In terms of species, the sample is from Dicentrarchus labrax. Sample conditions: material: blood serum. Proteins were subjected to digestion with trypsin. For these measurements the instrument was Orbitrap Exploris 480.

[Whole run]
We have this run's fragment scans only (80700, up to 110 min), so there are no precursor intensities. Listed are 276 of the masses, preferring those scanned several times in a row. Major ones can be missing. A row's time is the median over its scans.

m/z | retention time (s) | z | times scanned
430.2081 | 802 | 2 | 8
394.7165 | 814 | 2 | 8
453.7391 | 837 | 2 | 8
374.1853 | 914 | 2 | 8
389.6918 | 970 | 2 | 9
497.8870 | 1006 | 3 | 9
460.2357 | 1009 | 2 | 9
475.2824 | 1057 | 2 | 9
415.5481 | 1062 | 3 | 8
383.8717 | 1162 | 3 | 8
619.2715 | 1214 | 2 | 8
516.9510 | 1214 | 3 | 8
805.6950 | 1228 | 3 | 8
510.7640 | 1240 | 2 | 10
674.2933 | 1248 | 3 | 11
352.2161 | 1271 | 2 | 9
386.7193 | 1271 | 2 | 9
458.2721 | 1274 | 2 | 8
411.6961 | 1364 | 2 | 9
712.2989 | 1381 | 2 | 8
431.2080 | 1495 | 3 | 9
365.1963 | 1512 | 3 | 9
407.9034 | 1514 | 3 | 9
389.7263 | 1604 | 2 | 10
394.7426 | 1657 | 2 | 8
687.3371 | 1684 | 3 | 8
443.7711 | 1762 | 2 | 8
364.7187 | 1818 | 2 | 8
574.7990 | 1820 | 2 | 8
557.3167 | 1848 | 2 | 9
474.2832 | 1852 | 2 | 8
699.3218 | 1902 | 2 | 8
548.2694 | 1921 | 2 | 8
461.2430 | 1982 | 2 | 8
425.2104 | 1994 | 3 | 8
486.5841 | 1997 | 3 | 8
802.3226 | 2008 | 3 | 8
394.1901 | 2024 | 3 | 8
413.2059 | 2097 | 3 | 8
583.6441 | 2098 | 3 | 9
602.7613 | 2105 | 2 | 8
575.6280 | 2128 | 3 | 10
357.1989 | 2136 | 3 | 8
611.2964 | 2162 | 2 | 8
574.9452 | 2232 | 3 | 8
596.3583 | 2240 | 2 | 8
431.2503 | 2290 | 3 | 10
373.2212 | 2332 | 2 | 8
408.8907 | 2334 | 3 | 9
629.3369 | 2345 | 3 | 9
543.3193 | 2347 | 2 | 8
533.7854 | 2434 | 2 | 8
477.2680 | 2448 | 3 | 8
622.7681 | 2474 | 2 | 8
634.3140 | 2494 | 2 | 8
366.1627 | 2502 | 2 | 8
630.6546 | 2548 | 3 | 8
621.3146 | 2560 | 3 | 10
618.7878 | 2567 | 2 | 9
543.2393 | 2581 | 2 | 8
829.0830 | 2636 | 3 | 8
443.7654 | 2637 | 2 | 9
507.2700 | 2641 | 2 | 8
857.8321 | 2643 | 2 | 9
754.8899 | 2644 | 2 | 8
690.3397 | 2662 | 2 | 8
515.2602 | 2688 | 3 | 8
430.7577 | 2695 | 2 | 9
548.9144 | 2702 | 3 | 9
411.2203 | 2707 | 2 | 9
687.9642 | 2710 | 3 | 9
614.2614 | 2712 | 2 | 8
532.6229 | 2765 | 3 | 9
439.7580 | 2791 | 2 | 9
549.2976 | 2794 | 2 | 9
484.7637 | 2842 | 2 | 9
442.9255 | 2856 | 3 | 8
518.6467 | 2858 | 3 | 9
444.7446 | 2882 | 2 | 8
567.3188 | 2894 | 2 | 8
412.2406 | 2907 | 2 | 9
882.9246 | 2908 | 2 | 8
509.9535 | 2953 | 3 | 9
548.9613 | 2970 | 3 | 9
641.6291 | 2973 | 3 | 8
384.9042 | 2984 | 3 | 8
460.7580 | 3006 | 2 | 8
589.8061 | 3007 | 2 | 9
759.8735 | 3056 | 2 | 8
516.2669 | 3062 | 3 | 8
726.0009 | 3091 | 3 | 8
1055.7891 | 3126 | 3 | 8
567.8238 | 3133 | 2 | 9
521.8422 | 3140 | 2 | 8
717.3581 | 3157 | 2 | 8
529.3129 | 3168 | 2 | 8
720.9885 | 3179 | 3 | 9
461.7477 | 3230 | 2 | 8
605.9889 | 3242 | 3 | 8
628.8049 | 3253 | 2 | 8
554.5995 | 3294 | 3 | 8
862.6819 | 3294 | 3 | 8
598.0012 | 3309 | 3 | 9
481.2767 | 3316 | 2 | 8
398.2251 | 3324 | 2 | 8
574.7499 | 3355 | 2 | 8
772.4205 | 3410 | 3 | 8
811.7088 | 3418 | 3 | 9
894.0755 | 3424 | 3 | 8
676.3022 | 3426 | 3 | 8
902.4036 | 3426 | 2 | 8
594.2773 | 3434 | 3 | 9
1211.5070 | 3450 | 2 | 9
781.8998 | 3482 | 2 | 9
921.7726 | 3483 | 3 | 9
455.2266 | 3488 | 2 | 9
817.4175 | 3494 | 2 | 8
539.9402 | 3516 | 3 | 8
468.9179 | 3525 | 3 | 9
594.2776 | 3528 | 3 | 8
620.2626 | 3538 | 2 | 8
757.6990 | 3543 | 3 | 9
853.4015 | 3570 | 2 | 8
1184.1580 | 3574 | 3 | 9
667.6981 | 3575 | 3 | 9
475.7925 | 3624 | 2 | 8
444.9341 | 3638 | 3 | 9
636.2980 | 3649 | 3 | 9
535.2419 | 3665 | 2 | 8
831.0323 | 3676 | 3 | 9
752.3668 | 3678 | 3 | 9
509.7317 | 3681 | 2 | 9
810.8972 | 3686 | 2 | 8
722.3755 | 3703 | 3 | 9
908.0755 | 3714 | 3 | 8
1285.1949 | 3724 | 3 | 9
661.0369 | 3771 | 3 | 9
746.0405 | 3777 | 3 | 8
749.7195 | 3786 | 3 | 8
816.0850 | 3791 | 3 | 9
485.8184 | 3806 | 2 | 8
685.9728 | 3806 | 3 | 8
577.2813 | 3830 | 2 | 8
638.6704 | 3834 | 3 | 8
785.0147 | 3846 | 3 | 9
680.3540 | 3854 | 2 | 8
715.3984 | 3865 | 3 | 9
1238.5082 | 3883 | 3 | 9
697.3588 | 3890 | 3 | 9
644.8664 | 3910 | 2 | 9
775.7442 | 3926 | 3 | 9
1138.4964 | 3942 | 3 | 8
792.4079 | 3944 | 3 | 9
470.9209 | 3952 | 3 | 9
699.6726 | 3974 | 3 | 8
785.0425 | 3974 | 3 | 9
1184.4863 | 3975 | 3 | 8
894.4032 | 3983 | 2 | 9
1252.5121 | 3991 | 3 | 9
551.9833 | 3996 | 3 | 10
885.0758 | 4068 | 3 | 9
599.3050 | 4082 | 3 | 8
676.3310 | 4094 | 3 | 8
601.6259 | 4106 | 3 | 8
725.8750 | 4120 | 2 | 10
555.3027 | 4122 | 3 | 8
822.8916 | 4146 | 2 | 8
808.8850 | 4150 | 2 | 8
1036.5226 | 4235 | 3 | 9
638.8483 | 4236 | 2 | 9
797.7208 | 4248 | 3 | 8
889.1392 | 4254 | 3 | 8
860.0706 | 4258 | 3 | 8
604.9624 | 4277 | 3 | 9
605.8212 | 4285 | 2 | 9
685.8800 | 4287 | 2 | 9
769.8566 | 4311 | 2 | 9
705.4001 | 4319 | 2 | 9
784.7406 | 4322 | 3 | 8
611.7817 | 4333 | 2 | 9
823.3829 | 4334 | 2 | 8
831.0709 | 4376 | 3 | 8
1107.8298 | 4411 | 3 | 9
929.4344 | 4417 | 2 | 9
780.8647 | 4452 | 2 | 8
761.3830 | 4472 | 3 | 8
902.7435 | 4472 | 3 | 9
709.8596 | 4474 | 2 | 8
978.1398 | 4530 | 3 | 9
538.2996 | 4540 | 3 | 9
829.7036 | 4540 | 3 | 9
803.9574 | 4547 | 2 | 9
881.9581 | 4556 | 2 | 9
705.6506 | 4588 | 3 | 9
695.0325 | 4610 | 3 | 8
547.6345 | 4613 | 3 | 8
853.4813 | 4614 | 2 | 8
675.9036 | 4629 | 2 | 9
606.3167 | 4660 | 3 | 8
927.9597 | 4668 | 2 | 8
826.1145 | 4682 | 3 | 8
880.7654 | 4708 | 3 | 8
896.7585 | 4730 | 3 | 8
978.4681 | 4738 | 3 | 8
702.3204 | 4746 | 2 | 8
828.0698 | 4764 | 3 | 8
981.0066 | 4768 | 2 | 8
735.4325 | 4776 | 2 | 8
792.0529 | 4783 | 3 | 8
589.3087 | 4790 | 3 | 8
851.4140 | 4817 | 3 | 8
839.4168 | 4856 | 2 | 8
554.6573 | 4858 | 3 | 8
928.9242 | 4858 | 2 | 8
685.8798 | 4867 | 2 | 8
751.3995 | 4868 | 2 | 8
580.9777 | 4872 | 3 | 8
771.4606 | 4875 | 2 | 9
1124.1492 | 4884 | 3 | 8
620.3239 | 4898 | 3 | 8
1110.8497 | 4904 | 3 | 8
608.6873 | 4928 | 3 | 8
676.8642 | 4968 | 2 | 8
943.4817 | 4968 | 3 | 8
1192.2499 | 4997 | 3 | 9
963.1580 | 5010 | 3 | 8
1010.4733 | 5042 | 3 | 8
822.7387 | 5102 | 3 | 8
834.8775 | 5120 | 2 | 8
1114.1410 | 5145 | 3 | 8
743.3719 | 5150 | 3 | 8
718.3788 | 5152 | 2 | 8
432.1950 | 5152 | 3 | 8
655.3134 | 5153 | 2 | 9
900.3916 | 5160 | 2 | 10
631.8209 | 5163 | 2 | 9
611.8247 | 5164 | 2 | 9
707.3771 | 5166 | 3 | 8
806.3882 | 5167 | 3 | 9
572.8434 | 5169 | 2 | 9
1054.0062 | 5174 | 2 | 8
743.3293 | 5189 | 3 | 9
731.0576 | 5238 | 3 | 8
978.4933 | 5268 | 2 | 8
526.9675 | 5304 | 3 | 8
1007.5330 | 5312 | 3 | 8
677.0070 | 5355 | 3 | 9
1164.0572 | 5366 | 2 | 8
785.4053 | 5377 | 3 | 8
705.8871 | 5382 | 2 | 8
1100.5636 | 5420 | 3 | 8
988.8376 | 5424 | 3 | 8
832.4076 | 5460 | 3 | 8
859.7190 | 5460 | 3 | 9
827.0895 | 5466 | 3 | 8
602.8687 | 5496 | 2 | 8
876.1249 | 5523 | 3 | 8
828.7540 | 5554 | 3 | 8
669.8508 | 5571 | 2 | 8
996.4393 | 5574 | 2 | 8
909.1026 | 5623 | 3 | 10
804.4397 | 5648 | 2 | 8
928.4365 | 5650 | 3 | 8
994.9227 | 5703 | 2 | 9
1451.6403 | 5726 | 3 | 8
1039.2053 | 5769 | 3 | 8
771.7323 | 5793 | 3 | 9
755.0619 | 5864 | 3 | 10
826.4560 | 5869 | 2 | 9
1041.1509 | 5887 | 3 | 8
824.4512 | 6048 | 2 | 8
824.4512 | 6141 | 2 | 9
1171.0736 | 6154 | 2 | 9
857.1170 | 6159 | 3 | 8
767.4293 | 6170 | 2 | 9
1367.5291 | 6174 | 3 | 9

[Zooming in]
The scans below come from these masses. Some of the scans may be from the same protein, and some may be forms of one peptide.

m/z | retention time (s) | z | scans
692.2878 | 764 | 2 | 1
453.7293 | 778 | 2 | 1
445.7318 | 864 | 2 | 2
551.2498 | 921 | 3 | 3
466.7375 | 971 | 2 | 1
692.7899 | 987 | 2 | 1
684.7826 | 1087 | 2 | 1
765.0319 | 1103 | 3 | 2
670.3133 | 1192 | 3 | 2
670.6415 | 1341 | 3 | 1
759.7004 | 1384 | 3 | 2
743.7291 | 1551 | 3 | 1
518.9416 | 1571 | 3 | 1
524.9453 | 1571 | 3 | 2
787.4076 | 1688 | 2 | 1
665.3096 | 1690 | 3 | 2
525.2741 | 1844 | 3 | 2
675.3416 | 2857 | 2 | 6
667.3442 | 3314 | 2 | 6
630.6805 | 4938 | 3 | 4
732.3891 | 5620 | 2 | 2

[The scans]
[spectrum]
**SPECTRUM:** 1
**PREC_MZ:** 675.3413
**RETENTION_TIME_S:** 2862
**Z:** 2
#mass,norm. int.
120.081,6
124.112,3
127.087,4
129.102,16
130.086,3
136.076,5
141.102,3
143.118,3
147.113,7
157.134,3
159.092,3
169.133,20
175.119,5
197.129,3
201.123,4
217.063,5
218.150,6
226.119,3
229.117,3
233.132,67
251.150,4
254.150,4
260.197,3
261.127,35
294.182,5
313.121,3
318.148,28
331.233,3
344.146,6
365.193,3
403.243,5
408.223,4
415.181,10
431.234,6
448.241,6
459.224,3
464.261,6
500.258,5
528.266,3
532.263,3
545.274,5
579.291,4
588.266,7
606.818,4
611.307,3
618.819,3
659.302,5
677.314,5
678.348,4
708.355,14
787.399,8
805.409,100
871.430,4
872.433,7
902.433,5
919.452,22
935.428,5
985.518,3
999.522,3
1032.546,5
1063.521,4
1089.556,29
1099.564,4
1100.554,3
Identified fragments: y1 = 147.11, y2 = 218.15, y4 = 448.24, y5 = 611.31, y6 = 708.36, y7 = 805.41, y8 = 919.45, y10 = 1089.56, b2 = 261.13, b3 = 318.15, b4 = 431.23, b5 = 545.27, y1-H2O = 129.10, y1-NH3 = 130.09, y2-NH3 = 201.12, y7-H2O = 787.40, b2-CH4SO = 197.13, b3-CH4SO = 254.15, a2 = 233.13, int(PPYT) = 459.22, int(PPYTE) = 588.27, int(PPYTEA) = 659.30, imm. Y = 136.08
Sequences that fit:
* M(ox)IGLNPPYTEAK 99%
From: EGF-like domain-containing protein (LOC127374539, A0A8C4H5Z3)

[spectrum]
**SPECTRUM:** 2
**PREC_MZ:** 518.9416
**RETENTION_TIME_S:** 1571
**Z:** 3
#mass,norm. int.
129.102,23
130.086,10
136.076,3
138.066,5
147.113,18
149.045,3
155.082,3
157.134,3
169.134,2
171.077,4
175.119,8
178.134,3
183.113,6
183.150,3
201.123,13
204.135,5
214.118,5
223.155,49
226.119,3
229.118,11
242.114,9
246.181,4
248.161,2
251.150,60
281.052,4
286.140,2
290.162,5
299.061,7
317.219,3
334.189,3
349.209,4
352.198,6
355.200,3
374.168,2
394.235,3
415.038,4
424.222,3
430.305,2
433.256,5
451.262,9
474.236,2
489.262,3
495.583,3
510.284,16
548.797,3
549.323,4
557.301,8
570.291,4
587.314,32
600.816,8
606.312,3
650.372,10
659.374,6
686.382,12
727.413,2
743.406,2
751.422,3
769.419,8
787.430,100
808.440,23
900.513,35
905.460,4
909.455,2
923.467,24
Identified fragments: y1 = 147.11, y2 = 246.18, y3 = 317.22, y4 = 430.31, y6 = 659.37, y7^2 = 394.24, y8^2 = 451.26, y10^2 = 557.30, y11^2 = 600.82, y14^2 = 743.41, b2 = 171.08, b3 = 242.11, b4 = 355.20, y1-H2O = 129.10, y1-NH3 = 130.09, b5-H2O = 424.22, a3 = 214.12
Sequences that fit:
* S(-h2o)TAISPDNKNDIAVK 55%
* ST(-h2o)AISPDNKNDIAVK 30%
These differ only in where the modification sits.
From: EGF-like domain-containing protein (LOC127374539, A0A8C4H5Z3)

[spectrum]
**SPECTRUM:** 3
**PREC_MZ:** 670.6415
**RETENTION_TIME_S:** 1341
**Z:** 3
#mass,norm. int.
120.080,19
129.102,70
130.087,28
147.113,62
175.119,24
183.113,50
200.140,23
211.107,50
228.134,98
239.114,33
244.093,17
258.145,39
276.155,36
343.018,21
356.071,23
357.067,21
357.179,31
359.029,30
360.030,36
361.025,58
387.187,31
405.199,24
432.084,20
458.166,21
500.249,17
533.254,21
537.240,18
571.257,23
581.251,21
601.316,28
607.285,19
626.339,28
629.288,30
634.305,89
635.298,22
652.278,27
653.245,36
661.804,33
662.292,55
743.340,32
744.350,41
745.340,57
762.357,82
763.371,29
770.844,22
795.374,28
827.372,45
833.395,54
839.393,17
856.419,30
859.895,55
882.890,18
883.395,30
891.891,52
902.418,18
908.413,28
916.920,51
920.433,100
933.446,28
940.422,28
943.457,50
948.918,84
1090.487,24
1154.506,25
Identified fragments: y1 = 147.11, y2 = 276.16, y3 = 405.20, y4 = 533.25, y5 = 634.31, y6 = 762.36, y7 = 833.40, y8 = 920.43, y10 = 1154.51, y13^2 = 770.84, y14^2 = 827.37, y15^2 = 891.89, y16^2 = 948.92, b2 = 228.13, b3 = 357.18, b7 = 856.42, b8 = 943.46, b9 = 1090.49, y1-H2O = 129.10, y1-NH3 = 130.09, y2-H2O = 258.15, y3-H2O = 387.19, y6-H2O = 744.35, y6-NH3 = 745.34, y8-H2O = 902.42, y14-CH4SO^2 = 795.37, y15-CH4SO^2 = 859.90, y15-H2O^2 = 882.89, y15-NH3^2 = 883.40, y16-CH4SO^2 = 916.92, b2-NH3 = 211.11, b7-NH3 = 839.39, b9-NH3^2 = 537.24, a2 = 200.14, int(NE) = 244.09, int(LRDN(deam)) = 500.25
Sequences that fit:
* LNELRDN(deam)SM(ox)SAQTQEEK 95%
From: EGF-like domain-containing protein (LOC127374539, A0A8C4H5Z3)

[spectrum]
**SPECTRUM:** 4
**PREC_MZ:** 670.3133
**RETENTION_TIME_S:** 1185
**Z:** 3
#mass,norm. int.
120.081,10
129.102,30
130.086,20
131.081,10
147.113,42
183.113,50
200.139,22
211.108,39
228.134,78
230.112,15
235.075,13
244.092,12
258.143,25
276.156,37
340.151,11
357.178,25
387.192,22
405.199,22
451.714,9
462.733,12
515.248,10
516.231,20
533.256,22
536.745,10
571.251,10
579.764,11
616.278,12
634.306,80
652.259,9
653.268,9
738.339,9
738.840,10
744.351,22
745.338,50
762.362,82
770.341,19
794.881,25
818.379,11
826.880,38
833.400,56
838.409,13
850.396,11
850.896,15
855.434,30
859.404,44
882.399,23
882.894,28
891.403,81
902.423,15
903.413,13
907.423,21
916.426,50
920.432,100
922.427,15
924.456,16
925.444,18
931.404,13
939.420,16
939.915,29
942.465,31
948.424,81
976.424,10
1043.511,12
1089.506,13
Relative to scan 3, this peptide measures about 0.98 Da lighter. Recurring here: that scan's y1, y2, y3, y4, y5, y6, y7 and y8. Moved by the same mass, divided by the ion's charge: scan 3's b7 to 855.43, b8 to 942.47, b9 to 1089.51, y13^2 to 770.34, y14^2 to 826.88.
Identified fragments: y1 = 147.11, y2 = 276.16, y3 = 405.20, y4 = 533.26, y5 = 634.31, y6 = 762.36, y7 = 833.40, y8 = 920.43, y13^2 = 770.34, y14^2 = 826.88, y15^2 = 891.40, y16^2 = 948.42, b2 = 228.13, b3 = 357.18, b7 = 855.43, b8 = 942.47, b9 = 1089.51, b13^2 = 738.84, y1-H2O = 129.10, y1-NH3 = 130.09, y2-H2O = 258.14, y3-H2O = 387.19, y4-H2O = 515.25, y4-NH3 = 516.23, y6-H2O = 744.35, y6-NH3 = 745.34, y8-H2O = 902.42, y8-NH3 = 903.41, y8-H2O^2 = 451.71, y13-CH4SO^2 = 738.34, y14-CH4SO^2 = 794.88, y15-CH4SO^2 = 859.40, y15-H2O^2 = 882.40, y15-NH3^2 = 882.89, y16-CH4SO^2 = 916.43, y16-H2O^2 = 939.42, y16-NH3^2 = 939.92, b2-NH3 = 211.11, b3-NH3 = 340.15, b7-NH3 = 838.41, b8-H2O = 924.46, b8-NH3 = 925.44, b8-H2O^2 = 462.73, b9-NH3^2 = 536.75, b10-H2O^2 = 579.76, a2 = 200.14, int(QT) = 230.11, int(SM(ox)) = 235.08, int(NE) = 244.09
Sequences that fit:
* LNELRDNSM(ox)SAQTQEEK 99%
From: EGF-like domain-containing protein (LOC127374539, A0A8C4H5Z3)

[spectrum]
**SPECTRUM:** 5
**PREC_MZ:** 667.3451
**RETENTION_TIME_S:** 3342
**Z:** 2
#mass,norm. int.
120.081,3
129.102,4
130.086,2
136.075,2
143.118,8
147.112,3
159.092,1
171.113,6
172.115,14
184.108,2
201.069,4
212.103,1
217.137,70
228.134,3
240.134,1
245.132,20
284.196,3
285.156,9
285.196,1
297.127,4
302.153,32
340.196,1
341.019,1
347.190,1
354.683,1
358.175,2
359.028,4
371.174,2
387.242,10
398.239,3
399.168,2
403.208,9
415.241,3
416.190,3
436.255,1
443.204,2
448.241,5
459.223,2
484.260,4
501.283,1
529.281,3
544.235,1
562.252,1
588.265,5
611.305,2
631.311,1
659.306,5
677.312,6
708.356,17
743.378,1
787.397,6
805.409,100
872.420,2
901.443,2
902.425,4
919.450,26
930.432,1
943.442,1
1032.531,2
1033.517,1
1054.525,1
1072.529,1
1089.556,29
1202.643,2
Relative to scan 1, this peptide measures about 15.99 Da lighter. The peaks in common include that scan's y1, y4, y5, y6, y7, y8 and y10. Moved by the same mass: scan 1's b2 to 245.13, b3 to 302.15, b4 to 415.24, b5 to 529.28.
Identified fragments: y1 = 147.11, y3 = 347.19, y4 = 448.24, y5 = 611.31, y6 = 708.36, y6^2 = 354.68, y7 = 805.41, y7^2 = 403.21, y8 = 919.45, y9 = 1032.53, y10 = 1089.56, y11 = 1202.64, b2 = 245.13, b3 = 302.15, b4 = 415.24, b5 = 529.28, y1-H2O = 129.10, y1-NH3 = 130.09, y7-H2O = 787.40, y8-H2O = 901.44, y8-NH3 = 902.43, y10-NH3 = 1072.53, a2 = 217.14, a4 = 387.24, a5 = 501.28, int(IG-CO) = 143.12, int(IG) = 171.11, int(NP-CO) = 184.11, int(NP) = 212.10, int(LN) = 228.13, int(IGL) = 284.20, int(GLN) = 285.16, int(PPY) = 358.18, int(IGLN) = 398.24, int(PPYT) = 459.22, int(PYTEA) = 562.25, int(PPYTE) = 588.27, int(PPYTEA) = 659.31, imm. Y = 136.08
Sequences that fit:
* MIGLNPPYTEAK 99%
From: EGF-like domain-containing protein (LOC127374539, A0A8C4H5Z3)

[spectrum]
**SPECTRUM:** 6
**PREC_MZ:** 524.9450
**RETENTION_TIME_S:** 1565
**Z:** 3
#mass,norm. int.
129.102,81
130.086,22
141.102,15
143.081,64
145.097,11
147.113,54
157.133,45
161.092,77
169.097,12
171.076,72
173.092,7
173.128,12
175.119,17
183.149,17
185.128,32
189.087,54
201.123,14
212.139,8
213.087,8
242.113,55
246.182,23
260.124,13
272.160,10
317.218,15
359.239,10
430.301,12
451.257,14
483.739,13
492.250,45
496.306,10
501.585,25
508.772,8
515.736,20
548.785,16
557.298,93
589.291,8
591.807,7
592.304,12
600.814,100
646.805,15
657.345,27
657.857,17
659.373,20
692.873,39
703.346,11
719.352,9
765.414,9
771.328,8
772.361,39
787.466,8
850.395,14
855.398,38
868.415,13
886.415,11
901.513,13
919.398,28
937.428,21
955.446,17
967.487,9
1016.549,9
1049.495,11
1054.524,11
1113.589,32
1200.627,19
Identified fragments: y1 = 147.11, y2 = 246.18, y3 = 317.22, y4 = 430.30, y6 = 659.37, y7 = 787.47, y8 = 901.51, y8^2 = 451.26, y9 = 1016.55, y9^2 = 508.77, y10 = 1113.59, y11 = 1200.63, y11^2 = 600.81, y13^2 = 692.87, b2 = 189.09, b3 = 260.12, b6 = 557.30, y1-H2O = 129.10, y1-NH3 = 130.09, y10-NH3^2 = 548.79, y11-H2O^2 = 591.81, y11-NH3^2 = 592.30, b2-H2O = 171.08, b3-H2O = 242.11, a2 = 161.09, int(TA-CO) = 145.10, int(AI-CO) = 157.13, int(TA) = 173.09, int(IS-CO) = 173.13, int(AI) = 185.13, int(IS) = 201.12, int(PD) = 213.09, int(AIS) = 272.16
Sequences that fit:
* STAISPDNKNDIAVK 99%
From: EGF-like domain-containing protein (LOC127374539, A0A8C4H5Z3)

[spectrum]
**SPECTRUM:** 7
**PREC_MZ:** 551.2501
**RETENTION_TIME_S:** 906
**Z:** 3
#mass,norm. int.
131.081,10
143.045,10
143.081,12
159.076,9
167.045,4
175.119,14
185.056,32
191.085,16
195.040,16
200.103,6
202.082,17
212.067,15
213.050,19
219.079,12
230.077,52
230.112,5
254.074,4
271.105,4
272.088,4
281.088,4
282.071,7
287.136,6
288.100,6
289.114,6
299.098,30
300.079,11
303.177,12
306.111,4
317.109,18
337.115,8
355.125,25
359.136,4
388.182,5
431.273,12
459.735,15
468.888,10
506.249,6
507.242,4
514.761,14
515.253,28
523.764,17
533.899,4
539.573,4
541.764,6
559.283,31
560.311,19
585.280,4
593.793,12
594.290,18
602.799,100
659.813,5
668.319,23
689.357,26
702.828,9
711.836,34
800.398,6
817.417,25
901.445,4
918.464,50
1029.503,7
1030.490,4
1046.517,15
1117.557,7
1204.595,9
Identified fragments: y1 = 175.12, y2 = 303.18, y3 = 431.27, y4 = 560.31, y5 = 689.36, y6 = 817.42, y7 = 918.46, y7^2 = 459.74, y8 = 1046.52, y8^2 = 523.76, y9 = 1117.56, y9^2 = 559.28, y10 = 1204.60, y10^2 = 602.80, y11^2 = 668.32, y12^2 = 711.84, b2 = 230.08, b3 = 317.11, y7-NH3 = 901.45, y8-NH3 = 1029.50, y8-H2O^2 = 514.76, y8-NH3^2 = 515.25, y10-H2O^2 = 593.79, y10-NH3^2 = 594.29, y12-H2O^2 = 702.83, b2-H2O = 212.07, b2-NH3 = 213.05, b3-H2O = 299.10, b3-NH3 = 300.08, a2 = 202.08, a3 = 289.11, int(SA-CO) = 131.08, int(SA) = 159.08, int(SM-CO) = 191.09, int(AQ) = 200.10, int(SM) = 219.08, int(QT) = 230.11, int(SAQ) = 287.14, int(SMS-H2O) = 288.10, int(SMS) = 306.11, int(SAQT) = 388.18
Sequences that fit:
* DNSMSAQTQEEKQR 99%
From: EGF-like domain-containing protein (LOC127374539, A0A8C4H5Z3)

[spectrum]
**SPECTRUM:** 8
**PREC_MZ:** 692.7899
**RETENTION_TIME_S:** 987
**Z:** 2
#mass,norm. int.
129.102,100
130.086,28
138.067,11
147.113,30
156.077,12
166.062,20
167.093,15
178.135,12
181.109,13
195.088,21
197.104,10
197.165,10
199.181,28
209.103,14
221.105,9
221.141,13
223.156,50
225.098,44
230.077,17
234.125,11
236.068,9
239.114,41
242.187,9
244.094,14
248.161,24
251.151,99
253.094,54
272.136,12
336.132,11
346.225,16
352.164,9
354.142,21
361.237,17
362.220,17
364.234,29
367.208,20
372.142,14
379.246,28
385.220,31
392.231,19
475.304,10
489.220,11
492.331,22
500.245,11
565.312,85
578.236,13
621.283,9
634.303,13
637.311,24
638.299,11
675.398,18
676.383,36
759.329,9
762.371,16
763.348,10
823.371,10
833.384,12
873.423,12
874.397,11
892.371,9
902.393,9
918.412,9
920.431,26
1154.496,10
Identified fragments: y1 = 147.11, y5 = 634.30, y8 = 920.43, y10 = 1154.50, b2 = 230.08, y1-H2O = 129.10, y1-NH3 = 130.09
Sequences that fit:
* DNSM(ox)SAQTQEEK as its M+1 isotope 90%
From: EGF-like domain-containing protein (LOC127374539, A0A8C4H5Z3)

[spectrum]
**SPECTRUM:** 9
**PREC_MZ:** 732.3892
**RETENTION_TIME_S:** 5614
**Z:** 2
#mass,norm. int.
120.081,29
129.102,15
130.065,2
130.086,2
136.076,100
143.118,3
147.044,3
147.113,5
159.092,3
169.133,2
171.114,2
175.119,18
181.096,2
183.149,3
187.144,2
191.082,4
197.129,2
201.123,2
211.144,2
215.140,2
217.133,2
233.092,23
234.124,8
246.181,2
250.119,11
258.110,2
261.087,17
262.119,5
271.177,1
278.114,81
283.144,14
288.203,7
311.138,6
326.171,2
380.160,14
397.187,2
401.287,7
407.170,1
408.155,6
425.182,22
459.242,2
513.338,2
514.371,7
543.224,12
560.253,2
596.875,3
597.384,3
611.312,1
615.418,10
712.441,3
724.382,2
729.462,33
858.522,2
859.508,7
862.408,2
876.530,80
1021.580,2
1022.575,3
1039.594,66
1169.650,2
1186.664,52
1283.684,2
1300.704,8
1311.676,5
Identified fragments: y1 = 175.12, y2 = 288.20, y3 = 401.29, y4 = 514.37, y5 = 615.42, y6 = 729.46, y7 = 876.53, y8 = 1039.59, y9 = 1186.66, y10 = 1300.70, b2 = 278.11, b3 = 425.18, y2-NH3 = 271.18, y6-NH3 = 712.44, y7-H2O = 858.52, y7-NH3 = 859.51, y8-H2O = 1021.58, y8-NH3 = 1022.58, y10-NH3 = 1283.68, b2-NH3 = 261.09, b3-H2O = 407.17, b3-NH3 = 408.16, a2 = 250.12, a3 = 397.19, int(TL-CO) = 187.14, int(TL-H2O) = 197.13, int(TL) = 215.14, int(NF-CO) = 234.12, int(NF) = 262.12, int(FY-CO) = 283.14, int(FY) = 311.14, imm. F = 120.08, imm. Y = 136.08
Sequences that fit:
* YNFYFNTLLLR 99%
From: EGF-like domain-containing protein (LOC127374539, A0A8C4H5Z3)

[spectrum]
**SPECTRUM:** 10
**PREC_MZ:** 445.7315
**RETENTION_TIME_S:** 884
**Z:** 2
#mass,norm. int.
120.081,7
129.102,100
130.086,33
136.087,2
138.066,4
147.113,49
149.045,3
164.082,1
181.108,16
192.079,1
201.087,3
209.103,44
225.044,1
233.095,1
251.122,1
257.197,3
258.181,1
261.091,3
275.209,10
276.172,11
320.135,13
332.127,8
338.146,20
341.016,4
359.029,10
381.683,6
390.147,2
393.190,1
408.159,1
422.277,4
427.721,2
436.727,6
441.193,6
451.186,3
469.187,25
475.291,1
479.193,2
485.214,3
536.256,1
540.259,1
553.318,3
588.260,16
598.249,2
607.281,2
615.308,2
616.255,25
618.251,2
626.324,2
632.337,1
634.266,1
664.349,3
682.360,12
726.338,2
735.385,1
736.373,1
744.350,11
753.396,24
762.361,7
Identified fragments: y1 = 147.11, y2 = 275.21, y3 = 422.28, y4 = 553.32, y5 = 682.36, y6 = 753.40, b2 = 209.10, b3 = 338.15, b4 = 469.19, b5 = 616.26, b6 = 744.35, y1-H2O = 129.10, y1-NH3 = 130.09, y2-H2O = 257.20, y2-NH3 = 258.18, y5-H2O = 664.35, y6-H2O = 735.39, y6-NH3 = 736.37, b3-H2O = 320.14, b5-H2O = 598.25, b6-H2O = 726.34, a2 = 181.11, a4 = 441.19, a5 = 588.26, precursor-H2O^2 = 436.73, int(AE) = 201.09, int(EM-CO) = 233.10, int(EM) = 261.09, int(FK) = 276.17, int(AEM) = 332.13, int(EMF-H2O) = 390.15, int(EMF) = 408.16, int(AEMF) = 479.19, int(EMFK) = 536.26, imm. F = 120.08
Sequences that fit:
* HAEMFKK 99%
From: EGF-like domain-containing protein (LOC127374539, A0A8C4H5Z3)

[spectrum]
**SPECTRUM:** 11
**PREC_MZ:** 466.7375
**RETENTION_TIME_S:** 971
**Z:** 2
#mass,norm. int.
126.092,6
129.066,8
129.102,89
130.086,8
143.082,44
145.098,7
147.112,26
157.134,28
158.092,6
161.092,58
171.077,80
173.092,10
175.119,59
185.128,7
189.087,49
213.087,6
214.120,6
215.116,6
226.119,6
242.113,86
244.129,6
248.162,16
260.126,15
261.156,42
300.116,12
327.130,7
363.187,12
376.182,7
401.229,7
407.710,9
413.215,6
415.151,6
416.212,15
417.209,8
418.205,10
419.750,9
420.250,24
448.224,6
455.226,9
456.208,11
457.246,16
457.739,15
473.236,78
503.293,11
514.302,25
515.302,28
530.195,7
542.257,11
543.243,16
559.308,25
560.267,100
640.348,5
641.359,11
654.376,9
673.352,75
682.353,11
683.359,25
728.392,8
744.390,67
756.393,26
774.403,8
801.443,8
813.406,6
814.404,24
Against scan 6, the neutral mass is about 640.35 Da lighter. The peaks in common include scan 6's b2, b3 and y1. Shifted by that mass: that scan's y8 to 261.16 (y2 here), y10 to 473.24 (y4 here), y11 to 560.27 (y5 here).
Identified fragments: y1 = 147.11, y2 = 261.16, y3 = 376.18, y4 = 473.24, y5 = 560.27, y6 = 673.35, y7 = 744.39, b2 = 189.09, b3 = 260.13, y1-H2O = 129.10, y1-NH3 = 130.09, y2-NH3 = 244.13, y4-H2O = 455.23, y4-NH3 = 456.21, y5-H2O = 542.26, y5-NH3 = 543.24, b2-H2O = 171.08, b3-H2O = 242.11, a2 = 161.09, int(TA-CO) = 145.10, int(AI-CO) = 157.13, int(TA) = 173.09, int(AI) = 185.13, int(PD) = 213.09, int(PDN) = 327.13
Sequences that fit:
* STAISPDNK 99%
From: EGF-like domain-containing protein (LOC127374539, A0A8C4H5Z3)

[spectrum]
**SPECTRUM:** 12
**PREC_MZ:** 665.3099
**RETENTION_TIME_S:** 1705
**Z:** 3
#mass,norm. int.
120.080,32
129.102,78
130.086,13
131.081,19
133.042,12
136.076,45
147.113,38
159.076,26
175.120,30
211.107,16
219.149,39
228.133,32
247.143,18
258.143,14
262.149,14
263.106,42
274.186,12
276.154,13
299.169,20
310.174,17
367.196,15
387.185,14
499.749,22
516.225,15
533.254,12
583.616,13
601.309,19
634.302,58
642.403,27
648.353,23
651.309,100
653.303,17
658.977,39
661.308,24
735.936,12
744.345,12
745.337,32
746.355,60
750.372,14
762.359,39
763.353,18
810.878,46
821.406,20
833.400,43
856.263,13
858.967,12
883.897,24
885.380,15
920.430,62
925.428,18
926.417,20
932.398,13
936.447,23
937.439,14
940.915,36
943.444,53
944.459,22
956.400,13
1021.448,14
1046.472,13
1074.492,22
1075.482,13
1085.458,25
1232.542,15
Against scan 3, this peptide measures about 15.99 Da lighter. Recurring here: scan 3's b8, y1, y2, y4, y5, y6, y7 and y8. Shifted by that mass, divided by the ion's charge: scan 3's b9 to 1074.49, y15^2 to 883.90, y16^2 to 940.92.
Identified fragments: y1 = 147.11, y2 = 276.15, y4 = 533.25, y5 = 634.30, y6 = 762.36, y7 = 833.40, y8 = 920.43, y15^2 = 883.90, y16^2 = 940.92, b2 = 228.13, b8 = 943.44, b9 = 1074.49, b11 = 1232.54, y1-H2O = 129.10, y1-NH3 = 130.09, y2-H2O = 258.14, y3-H2O = 387.19, y4-NH3 = 516.23, y6-H2O = 744.35, y6-NH3 = 745.34, y16-NH3^2 = 932.40, b2-NH3 = 211.11, b8-H2O = 925.43, b8-NH3 = 926.42
Sequences that fit:
* LNELRDN(deam)SMSAQTQEEK 85%
From: EGF-like domain-containing protein (LOC127374539, A0A8C4H5Z3)

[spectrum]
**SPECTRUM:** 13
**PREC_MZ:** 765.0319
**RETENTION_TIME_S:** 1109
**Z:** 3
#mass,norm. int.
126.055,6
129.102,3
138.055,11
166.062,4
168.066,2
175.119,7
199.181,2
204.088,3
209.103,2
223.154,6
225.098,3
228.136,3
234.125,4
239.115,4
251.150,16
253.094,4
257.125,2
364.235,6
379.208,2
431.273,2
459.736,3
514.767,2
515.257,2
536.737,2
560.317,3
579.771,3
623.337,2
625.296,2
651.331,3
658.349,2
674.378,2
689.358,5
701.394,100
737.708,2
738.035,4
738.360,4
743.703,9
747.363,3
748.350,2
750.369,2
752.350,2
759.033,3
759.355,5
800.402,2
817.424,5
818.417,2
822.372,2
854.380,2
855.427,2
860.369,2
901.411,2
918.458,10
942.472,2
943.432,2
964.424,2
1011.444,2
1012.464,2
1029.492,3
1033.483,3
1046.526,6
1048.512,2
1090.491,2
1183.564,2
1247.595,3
Compared with scan 4, the neutral mass is about 284.16 Da heavier. Recurring here: scan 4's b2, b7 and b8. Shifted by that mass: scan 4's y1 to 431.27 (y3 here), y2 to 560.32 (y4 here), y3 to 689.36 (y5 here), y4 to 817.42 (y6 here), y5 to 918.46 (y7 here).
Identified fragments: y1 = 175.12, y3 = 431.27, y4 = 560.32, y5 = 689.36, y6 = 817.42, y7 = 918.46, y7^2 = 459.74, y8 = 1046.53, y17^2 = 1033.48, y18^2 = 1090.49, b2 = 228.14, b7 = 855.43, b8 = 942.47, y6-NH3 = 800.40, y8-NH3 = 1029.49, y8-H2O^2 = 514.77, y8-NH3^2 = 515.26, b9-NH3^2 = 536.74, b10-H2O^2 = 579.77, precursor-CH4SO^3 = 743.70, precursor-H2O^3 = 759.03, precursor-NH3^3 = 759.36
Sequences that fit:
* LNELRDNSM(ox)SAQTQEEKQR 99%
From: EGF-like domain-containing protein (LOC127374539, A0A8C4H5Z3)

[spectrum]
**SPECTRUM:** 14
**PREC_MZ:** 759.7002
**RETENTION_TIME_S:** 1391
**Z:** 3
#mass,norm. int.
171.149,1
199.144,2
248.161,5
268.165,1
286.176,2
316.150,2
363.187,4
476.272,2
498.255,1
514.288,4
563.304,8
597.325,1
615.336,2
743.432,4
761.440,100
Identified fragments: -
Sequences that fit:
* LNELRDNSMSAQTQEEKQR 60%
From: EGF-like domain-containing protein (LOC127374539, A0A8C4H5Z3), if the peptide is right

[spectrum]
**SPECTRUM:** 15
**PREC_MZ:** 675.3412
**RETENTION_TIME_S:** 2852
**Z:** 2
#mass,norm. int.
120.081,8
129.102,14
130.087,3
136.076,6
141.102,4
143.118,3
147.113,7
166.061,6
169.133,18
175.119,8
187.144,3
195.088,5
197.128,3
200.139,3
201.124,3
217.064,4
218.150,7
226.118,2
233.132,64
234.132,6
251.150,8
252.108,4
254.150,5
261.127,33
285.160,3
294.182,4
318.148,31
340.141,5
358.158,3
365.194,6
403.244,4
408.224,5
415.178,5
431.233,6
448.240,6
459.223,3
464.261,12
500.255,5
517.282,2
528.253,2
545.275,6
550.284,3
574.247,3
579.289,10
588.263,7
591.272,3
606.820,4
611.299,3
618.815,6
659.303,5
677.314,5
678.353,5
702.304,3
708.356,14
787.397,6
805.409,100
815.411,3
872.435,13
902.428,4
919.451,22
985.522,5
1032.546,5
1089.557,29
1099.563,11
Same precursor as scan 1 and at about the same time. Shared peaks include scan 1's y1, y2, y4, y5, y6, y7, y8 and y10.
Identified fragments: y1 = 147.11, y2 = 218.15, y4 = 448.24, y5 = 611.30, y6 = 708.36, y7 = 805.41, y8 = 919.45, y10 = 1089.56, b2 = 261.13, b3 = 318.15, b4 = 431.23, b5 = 545.28, y1-H2O = 129.10, y1-NH3 = 130.09, y2-H2O = 200.14, y2-NH3 = 201.12, y7-H2O = 787.40, b2-CH4SO = 197.13, b3-CH4SO = 254.15, b5-NH3 = 528.25, a2 = 233.13, a5 = 517.28, int(PPYT) = 459.22, int(PPYTE) = 588.26, int(PPYTEA) = 659.30, imm. Y = 136.08
Sequences that fit:
* M(ox)IGLNPPYTEAK 99%
From: EGF-like domain-containing protein (LOC127374539, A0A8C4H5Z3)

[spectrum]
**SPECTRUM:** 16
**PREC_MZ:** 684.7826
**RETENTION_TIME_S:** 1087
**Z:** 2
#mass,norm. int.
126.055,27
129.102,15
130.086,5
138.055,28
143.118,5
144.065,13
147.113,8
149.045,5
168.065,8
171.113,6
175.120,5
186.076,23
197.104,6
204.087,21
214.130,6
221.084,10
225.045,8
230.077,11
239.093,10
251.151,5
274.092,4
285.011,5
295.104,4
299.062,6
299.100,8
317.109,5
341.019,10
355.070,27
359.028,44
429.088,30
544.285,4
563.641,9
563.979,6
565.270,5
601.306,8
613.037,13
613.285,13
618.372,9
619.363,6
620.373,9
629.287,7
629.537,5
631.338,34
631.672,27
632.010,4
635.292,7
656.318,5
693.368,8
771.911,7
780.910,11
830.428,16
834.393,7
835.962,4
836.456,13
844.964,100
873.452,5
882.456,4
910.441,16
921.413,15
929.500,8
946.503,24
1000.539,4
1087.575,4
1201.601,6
Relative to scan 7, the neutral mass is about 283.18 Da lighter. Recurring here: scan 7's b2 and b3. Shifted by that mass: that scan's y7 to 635.29 (y5 here), y9 to 834.39 (y7 here), y10 to 921.41 (y8 here).
Identified fragments: y1 = 147.11, y5 = 635.29, y7 = 834.39, y8 = 921.41, b2 = 230.08, b3 = 317.11, y1-H2O = 129.10, y1-NH3 = 130.09, b3-H2O = 299.10
Sequences that fit:
* DNSMSAQTQ(deam)EEK 75%
* DNSMSAQ(deam)TQEEK 5%
These differ only in where the modification sits.
From: EGF-like domain-containing protein (LOC127374539, A0A8C4H5Z3)

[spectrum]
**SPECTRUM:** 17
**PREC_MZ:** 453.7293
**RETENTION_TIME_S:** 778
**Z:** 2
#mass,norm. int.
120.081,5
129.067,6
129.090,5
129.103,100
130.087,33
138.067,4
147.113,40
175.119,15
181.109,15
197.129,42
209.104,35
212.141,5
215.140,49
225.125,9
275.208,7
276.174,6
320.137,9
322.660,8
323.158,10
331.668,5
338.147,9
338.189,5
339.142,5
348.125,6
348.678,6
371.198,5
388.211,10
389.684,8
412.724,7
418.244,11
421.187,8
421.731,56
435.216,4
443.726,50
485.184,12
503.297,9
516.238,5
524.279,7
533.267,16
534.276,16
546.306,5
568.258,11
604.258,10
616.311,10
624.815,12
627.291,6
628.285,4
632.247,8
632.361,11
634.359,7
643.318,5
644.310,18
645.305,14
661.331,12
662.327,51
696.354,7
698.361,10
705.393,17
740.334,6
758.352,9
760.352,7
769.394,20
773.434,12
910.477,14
Relative to scan 10, the neutral mass is about 16.00 Da heavier. The peaks in common include scan 10's b2, b3, y1 and y2. Shifted by that mass: that scan's b4 to 485.18, b5 to 632.25, b6 to 760.35, y5 to 698.36, y6 to 769.39.
Identified fragments: y1 = 147.11, y2 = 275.21, y5 = 698.36, y6 = 769.39, b2 = 209.10, b3 = 338.15, b4 = 485.18, b5 = 632.25, b6 = 760.35, y1-H2O = 129.10, y1-NH3 = 130.09, y5-CH4SO = 634.36, y6-CH4SO = 705.39, b3-H2O = 320.14, b4-CH4SO = 421.19, b5-CH4SO = 568.26, b6-CH4SO = 696.35, a2 = 181.11, a5 = 604.26, precursor-CH4SO^2 = 421.73, int(AEM(ox)) = 348.13, imm. F = 120.08
Sequences that fit:
* HAEM(ox)FKK 99%
From: EGF-like domain-containing protein (LOC127374539, A0A8C4H5Z3)

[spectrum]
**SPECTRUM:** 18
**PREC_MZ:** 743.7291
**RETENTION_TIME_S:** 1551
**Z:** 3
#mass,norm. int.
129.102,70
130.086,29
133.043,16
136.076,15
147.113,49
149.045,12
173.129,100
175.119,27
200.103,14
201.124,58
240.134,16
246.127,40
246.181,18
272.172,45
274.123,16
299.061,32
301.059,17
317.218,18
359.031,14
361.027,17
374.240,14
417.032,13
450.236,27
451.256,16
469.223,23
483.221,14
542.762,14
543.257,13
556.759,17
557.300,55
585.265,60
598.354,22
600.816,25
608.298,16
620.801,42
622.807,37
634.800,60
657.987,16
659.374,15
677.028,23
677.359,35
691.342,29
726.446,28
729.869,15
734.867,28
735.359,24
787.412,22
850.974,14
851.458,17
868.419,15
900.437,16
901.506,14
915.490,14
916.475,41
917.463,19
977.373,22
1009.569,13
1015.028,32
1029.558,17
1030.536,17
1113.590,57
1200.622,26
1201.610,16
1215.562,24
Compared with scan 6, the neutral mass is about 656.35 Da heavier. The peaks in common include scan 6's y2, y3, y6, y8, y8^2, y10, y11 and y11^2. Shifted by that mass: that scan's b3 to 916.48 (b9 here).
Identified fragments: y1 = 147.11, y2 = 246.18, y3 = 317.22, y6 = 659.37, y8 = 901.51, y8^2 = 451.26, y10 = 1113.59, y10^2 = 557.30, y11 = 1200.62, y11^2 = 600.82, y17^2 = 915.49, y19^2 = 1015.03, y19^3 = 677.03, b2 = 201.12, b9 = 916.48, b10 = 1029.56, b17^2 = 900.44, y1-H2O = 129.10, y1-NH3 = 130.09, a2 = 173.13, y19^3 M+1 = 677.36
Sequences that fit:
* TVAQEKSTAISPDNKNDIAVK 99%
From: EGF-like domain-containing protein (LOC127374539, A0A8C4H5Z3)

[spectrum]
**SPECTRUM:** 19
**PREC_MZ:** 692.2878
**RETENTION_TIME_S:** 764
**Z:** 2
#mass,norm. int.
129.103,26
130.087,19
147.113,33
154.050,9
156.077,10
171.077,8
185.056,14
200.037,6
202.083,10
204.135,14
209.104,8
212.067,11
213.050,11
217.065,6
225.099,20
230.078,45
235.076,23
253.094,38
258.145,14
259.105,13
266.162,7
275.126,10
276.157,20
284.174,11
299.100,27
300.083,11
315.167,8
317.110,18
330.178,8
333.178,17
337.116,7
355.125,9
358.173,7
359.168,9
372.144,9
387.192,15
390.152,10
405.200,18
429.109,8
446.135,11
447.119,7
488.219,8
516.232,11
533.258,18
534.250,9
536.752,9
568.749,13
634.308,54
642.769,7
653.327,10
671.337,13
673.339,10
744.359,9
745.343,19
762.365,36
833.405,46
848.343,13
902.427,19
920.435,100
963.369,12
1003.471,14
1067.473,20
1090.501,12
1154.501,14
Against scan 4, this peptide measures about 625.36 Da lighter. Recurring here: that scan's y1, y2, y3, y4, y5, y6, y7 and y8. Moved by the same mass: that scan's b7 to 230.08 (b2 here), b8 to 317.11 (b3 here).
Identified fragments: y1 = 147.11, y2 = 276.16, y3 = 405.20, y4 = 533.26, y5 = 634.31, y6 = 762.37, y7 = 833.41, y8 = 920.44, y9 = 1067.47, y10 = 1154.50, b2 = 230.08, b3 = 317.11, y1-H2O = 129.10, y1-NH3 = 130.09, y2-H2O = 258.15, y3-H2O = 387.19, y4-NH3 = 516.23, y6-H2O = 744.36, y6-NH3 = 745.34, y8-H2O = 902.43, y9-CH4SO = 1003.47, y10-CH4SO = 1090.50, y10-H2O^2 = 568.75, b2-H2O = 212.07, b2-NH3 = 213.05, b3-H2O = 299.10, b3-NH3 = 300.08, b4-H2O = 446.14, b4-NH3 = 447.12, a2 = 202.08, int(SM(ox)-H2O) = 217.07, int(SM(ox)) = 235.08, int(QTQ) = 358.17
Sequences that fit:
* DNSM(ox)SAQTQEEK 99%
From: EGF-like domain-containing protein (LOC127374539, A0A8C4H5Z3)

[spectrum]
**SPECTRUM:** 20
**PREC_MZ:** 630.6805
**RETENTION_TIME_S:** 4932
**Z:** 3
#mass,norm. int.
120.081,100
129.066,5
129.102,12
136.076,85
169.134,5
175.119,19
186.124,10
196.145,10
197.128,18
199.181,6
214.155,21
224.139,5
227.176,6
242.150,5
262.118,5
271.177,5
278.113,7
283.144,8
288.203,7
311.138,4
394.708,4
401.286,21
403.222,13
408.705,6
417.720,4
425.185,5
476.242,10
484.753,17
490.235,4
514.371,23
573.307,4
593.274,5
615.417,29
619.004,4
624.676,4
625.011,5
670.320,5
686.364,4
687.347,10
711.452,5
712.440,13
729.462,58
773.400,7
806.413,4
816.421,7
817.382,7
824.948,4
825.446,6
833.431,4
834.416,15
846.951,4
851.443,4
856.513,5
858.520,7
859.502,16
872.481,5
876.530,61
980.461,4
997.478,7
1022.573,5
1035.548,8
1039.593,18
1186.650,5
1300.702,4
Compared with scan 9, this peptide measures about 426.26 Da heavier. The peaks in common include that scan's y3, y4, y5, y6, y7, y8, y9 and y10. Shifted by that mass: scan 9's b3 to 851.44 (b7 here).
Identified fragments: y1 = 175.12, y2 = 288.20, y3 = 401.29, y4 = 514.37, y5 = 615.42, y6 = 729.46, y7 = 876.53, y8 = 1039.59, y9 = 1186.65, y10 = 1300.70, y13^2 = 824.95, b2 = 242.15, b7 = 851.44, y6-H2O = 711.45, y6-NH3 = 712.44, y7-H2O = 858.52, y7-NH3 = 859.50, y8-NH3 = 1022.57, y14-H2O^2 = 872.48, b2-H2O = 224.14, b5-NH3 = 573.31, b6-H2O = 686.36, b6-NH3 = 687.35, b7-H2O = 833.43, b7-NH3 = 834.42, b8-NH3 = 997.48, a2 = 214.16, a3 = 271.18, precursor-H2O^3 = 624.68, precursor-NH3^3 = 625.01, int(GK) = 186.12, int(LL-CO) = 199.18, int(LL) = 227.18, int(NF) = 262.12, int(YN) = 278.11, int(FY-CO) = 283.14, int(FY) = 311.14, int(YNF) = 425.19, imm. F = 120.08, imm. Y = 136.08, y13^2 M+1 = 825.45
Sequences that fit:
* QIGKYNFYFNTLLLR 99%
From: EGF-like domain-containing protein (LOC127374539, A0A8C4H5Z3)

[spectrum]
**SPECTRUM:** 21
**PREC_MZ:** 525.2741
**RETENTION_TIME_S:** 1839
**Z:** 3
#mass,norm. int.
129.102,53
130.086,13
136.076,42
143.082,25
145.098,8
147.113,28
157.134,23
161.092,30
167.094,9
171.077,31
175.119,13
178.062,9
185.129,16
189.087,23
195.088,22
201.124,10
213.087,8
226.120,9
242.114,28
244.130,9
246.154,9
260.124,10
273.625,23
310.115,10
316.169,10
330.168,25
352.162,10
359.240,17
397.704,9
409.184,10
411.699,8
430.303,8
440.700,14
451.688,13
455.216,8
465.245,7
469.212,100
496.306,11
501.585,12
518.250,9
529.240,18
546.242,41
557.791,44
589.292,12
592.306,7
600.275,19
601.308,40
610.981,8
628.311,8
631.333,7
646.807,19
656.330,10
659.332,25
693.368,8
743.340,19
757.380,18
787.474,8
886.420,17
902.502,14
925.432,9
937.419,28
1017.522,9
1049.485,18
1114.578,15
Against scan 6, the neutral mass is about 0.99 Da heavier. Recurring here: scan 6's b2, b3, y1, y4 and y7. Shifted by that mass, divided by the ion's charge: that scan's y8 to 902.50, y9 to 1017.52, y10 to 1114.58, y11^2 to 601.31, y13^2 to 693.37.
Identified fragments: y1 = 147.11, y4 = 430.30, y7 = 787.47, y8 = 902.50, y9 = 1017.52, y10 = 1114.58, y10^2 = 557.79, y11^2 = 601.31, y13^2 = 693.37, b2 = 189.09, b3 = 260.12, y1-H2O = 129.10, y1-NH3 = 130.09, y11-H2O^2 = 592.31, b2-H2O = 171.08, b3-H2O = 242.11, a2 = 161.09
Sequences that fit:
* STAISPDN(deam)KNDIAVK 90%
* STAISPDNKN(deam)DIAVK 10%
These differ only in where the modification sits.
From: EGF-like domain-containing protein (LOC127374539, A0A8C4H5Z3)

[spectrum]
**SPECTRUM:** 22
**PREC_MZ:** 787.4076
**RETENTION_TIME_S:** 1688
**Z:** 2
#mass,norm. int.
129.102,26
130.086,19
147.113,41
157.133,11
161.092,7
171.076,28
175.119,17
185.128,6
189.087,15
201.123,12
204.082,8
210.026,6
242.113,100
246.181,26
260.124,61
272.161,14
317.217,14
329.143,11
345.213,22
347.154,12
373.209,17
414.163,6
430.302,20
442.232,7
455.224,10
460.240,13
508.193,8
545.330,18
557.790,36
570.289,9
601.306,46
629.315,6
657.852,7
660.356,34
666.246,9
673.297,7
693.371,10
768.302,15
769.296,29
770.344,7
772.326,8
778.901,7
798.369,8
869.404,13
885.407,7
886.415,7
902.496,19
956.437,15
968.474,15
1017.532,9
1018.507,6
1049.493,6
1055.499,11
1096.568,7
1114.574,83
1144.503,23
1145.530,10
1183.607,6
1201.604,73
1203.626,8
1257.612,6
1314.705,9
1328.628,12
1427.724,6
Same neutral mass as scan 21, in a different charge state, but 3 min earlier. A modification may sit on another residue here, which would move the fragments between the two sites. Shared peaks include scan 21's y1, y4, y8, y9, y10, y10^2, y11^2 and y13^2.
Identified fragments: y1 = 147.11, y2 = 246.18, y3 = 317.22, y4 = 430.30, y5 = 545.33, y6 = 660.36, y8 = 902.50, y9 = 1017.53, y10 = 1114.57, y10^2 = 557.79, y11 = 1201.60, y11^2 = 601.31, y12 = 1314.71, y12^2 = 657.85, y13^2 = 693.37, b2 = 189.09, b3 = 260.12, b4 = 373.21, b5 = 460.24, b11 = 1144.50, b12 = 1257.61, b13 = 1328.63, y1-H2O = 129.10, y1-NH3 = 130.09, y10-H2O = 1096.57, y11-H2O = 1183.61, b2-H2O = 171.08, b3-H2O = 242.11, b5-H2O = 442.23, a2 = 161.09, a4 = 345.21, precursor-NH3^2 = 778.90, int(AI-CO) = 157.13, int(AI) = 185.13, int(IS) = 201.12, int(AIS) = 272.16, int(SPDN) = 414.16, int(PDNK) = 455.22
Sequences that fit:
* STAISPDNKN(deam)DIAVK 98%
From: EGF-like domain-containing protein (LOC127374539, A0A8C4H5Z3)

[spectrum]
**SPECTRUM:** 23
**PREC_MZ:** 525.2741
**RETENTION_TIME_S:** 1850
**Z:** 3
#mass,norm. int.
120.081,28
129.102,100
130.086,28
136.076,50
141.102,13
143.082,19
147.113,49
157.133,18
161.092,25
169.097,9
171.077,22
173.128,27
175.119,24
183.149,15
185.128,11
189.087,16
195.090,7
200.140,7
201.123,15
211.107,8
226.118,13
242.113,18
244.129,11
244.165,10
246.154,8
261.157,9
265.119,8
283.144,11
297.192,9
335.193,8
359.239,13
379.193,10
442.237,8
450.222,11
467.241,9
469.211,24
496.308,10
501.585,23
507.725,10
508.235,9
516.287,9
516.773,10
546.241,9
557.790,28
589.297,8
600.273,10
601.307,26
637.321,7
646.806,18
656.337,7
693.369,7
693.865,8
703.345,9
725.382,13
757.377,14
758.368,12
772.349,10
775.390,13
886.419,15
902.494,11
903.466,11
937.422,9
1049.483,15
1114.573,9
Identified fragments: y1 = 147.11, y8 = 902.49, y10 = 1114.57, y10^2 = 557.79, y11^2 = 601.31, y13^2 = 693.37, b2 = 189.09, y1-H2O = 129.10, y1-NH3 = 130.09, b2-H2O = 171.08, b3-H2O = 242.11, a2 = 161.09, y13^2 M+1 = 693.87
Sequences that fit:
* STAISPDN(deam)KNDIAVK 45%
* STAISPDNKN(deam)DIAVK 40%
These differ only in where the modification sits.
From: EGF-like domain-containing protein (LOC127374539, A0A8C4H5Z3)

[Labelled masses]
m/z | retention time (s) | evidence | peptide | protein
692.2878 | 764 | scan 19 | DNSM(ox)SAQTQEEK | EGF-like domain-containing protein (A0A8C4H5Z3)
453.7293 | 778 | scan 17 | HAEM(ox)FKK | EGF-like domain-containing protein (A0A8C4H5Z3)
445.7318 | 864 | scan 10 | HAEMFKK | EGF-like domain-containing protein (A0A8C4H5Z3)
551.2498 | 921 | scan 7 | DNSMSAQTQEEKQR | EGF-like domain-containing protein (A0A8C4H5Z3)
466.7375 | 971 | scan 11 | STAISPDNK | EGF-like domain-containing protein (A0A8C4H5Z3)
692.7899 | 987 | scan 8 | DNSM(ox)SAQTQEEK as its M+1 isotope | EGF-like domain-containing protein (A0A8C4H5Z3)
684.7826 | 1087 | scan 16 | DNSMSAQTQ(deam)EEK (site uncertain) | EGF-like domain-containing protein (A0A8C4H5Z3)
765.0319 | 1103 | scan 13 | LNELRDNSM(ox)SAQTQEEKQR | EGF-like domain-containing protein (A0A8C4H5Z3)
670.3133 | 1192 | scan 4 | LNELRDNSM(ox)SAQTQEEK | EGF-like domain-containing protein (A0A8C4H5Z3)
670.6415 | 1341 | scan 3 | LNELRDN(deam)SM(ox)SAQTQEEK | EGF-like domain-containing protein (A0A8C4H5Z3)
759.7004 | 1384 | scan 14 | LNELRDNSMSAQTQEEKQR (uncertain) | EGF-like domain-containing protein (A0A8C4H5Z3), if the peptide is right
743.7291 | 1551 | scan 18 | TVAQEKSTAISPDNKNDIAVK | EGF-like domain-containing protein (A0A8C4H5Z3)
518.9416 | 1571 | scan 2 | S(-h2o)TAISPDNKNDIAVK (site uncertain) | EGF-like domain-containing protein (A0A8C4H5Z3)
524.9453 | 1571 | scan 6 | STAISPDNKNDIAVK | EGF-like domain-containing protein (A0A8C4H5Z3)
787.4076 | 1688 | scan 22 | STAISPDNKN(deam)DIAVK | EGF-like domain-containing protein (A0A8C4H5Z3)
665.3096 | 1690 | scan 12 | LNELRDN(deam)SMSAQTQEEK | EGF-like domain-containing protein (A0A8C4H5Z3)
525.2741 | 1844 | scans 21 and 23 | STAISPDN(deam)KNDIAVK (site uncertain) | EGF-like domain-containing protein (A0A8C4H5Z3)
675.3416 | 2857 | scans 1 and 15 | M(ox)IGLNPPYTEAK | EGF-like domain-containing protein (A0A8C4H5Z3)
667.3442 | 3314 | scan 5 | MIGLNPPYTEAK | EGF-like domain-containing protein (A0A8C4H5Z3)
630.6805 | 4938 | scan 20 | QIGKYNFYFNTLLLR | EGF-like domain-containing protein (A0A8C4H5Z3)
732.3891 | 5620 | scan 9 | YNFYFNTLLLR | EGF-like domain-containing protein (A0A8C4H5Z3)

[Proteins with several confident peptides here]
- Scans 1, 2, 3, 4, 5, 6, 7, 8, 9, 10, 11, 12, 13, 15, 16, 17, 18, 19, 20, 21, 22 and 23: 11 peptides of EGF-like domain-containing protein (LOC127374539, A0A8C4H5Z3). These scans cover residues 162-180, 230-244, 255-273 and 295-315 of its 540 residues. Scan 14 may belong here too.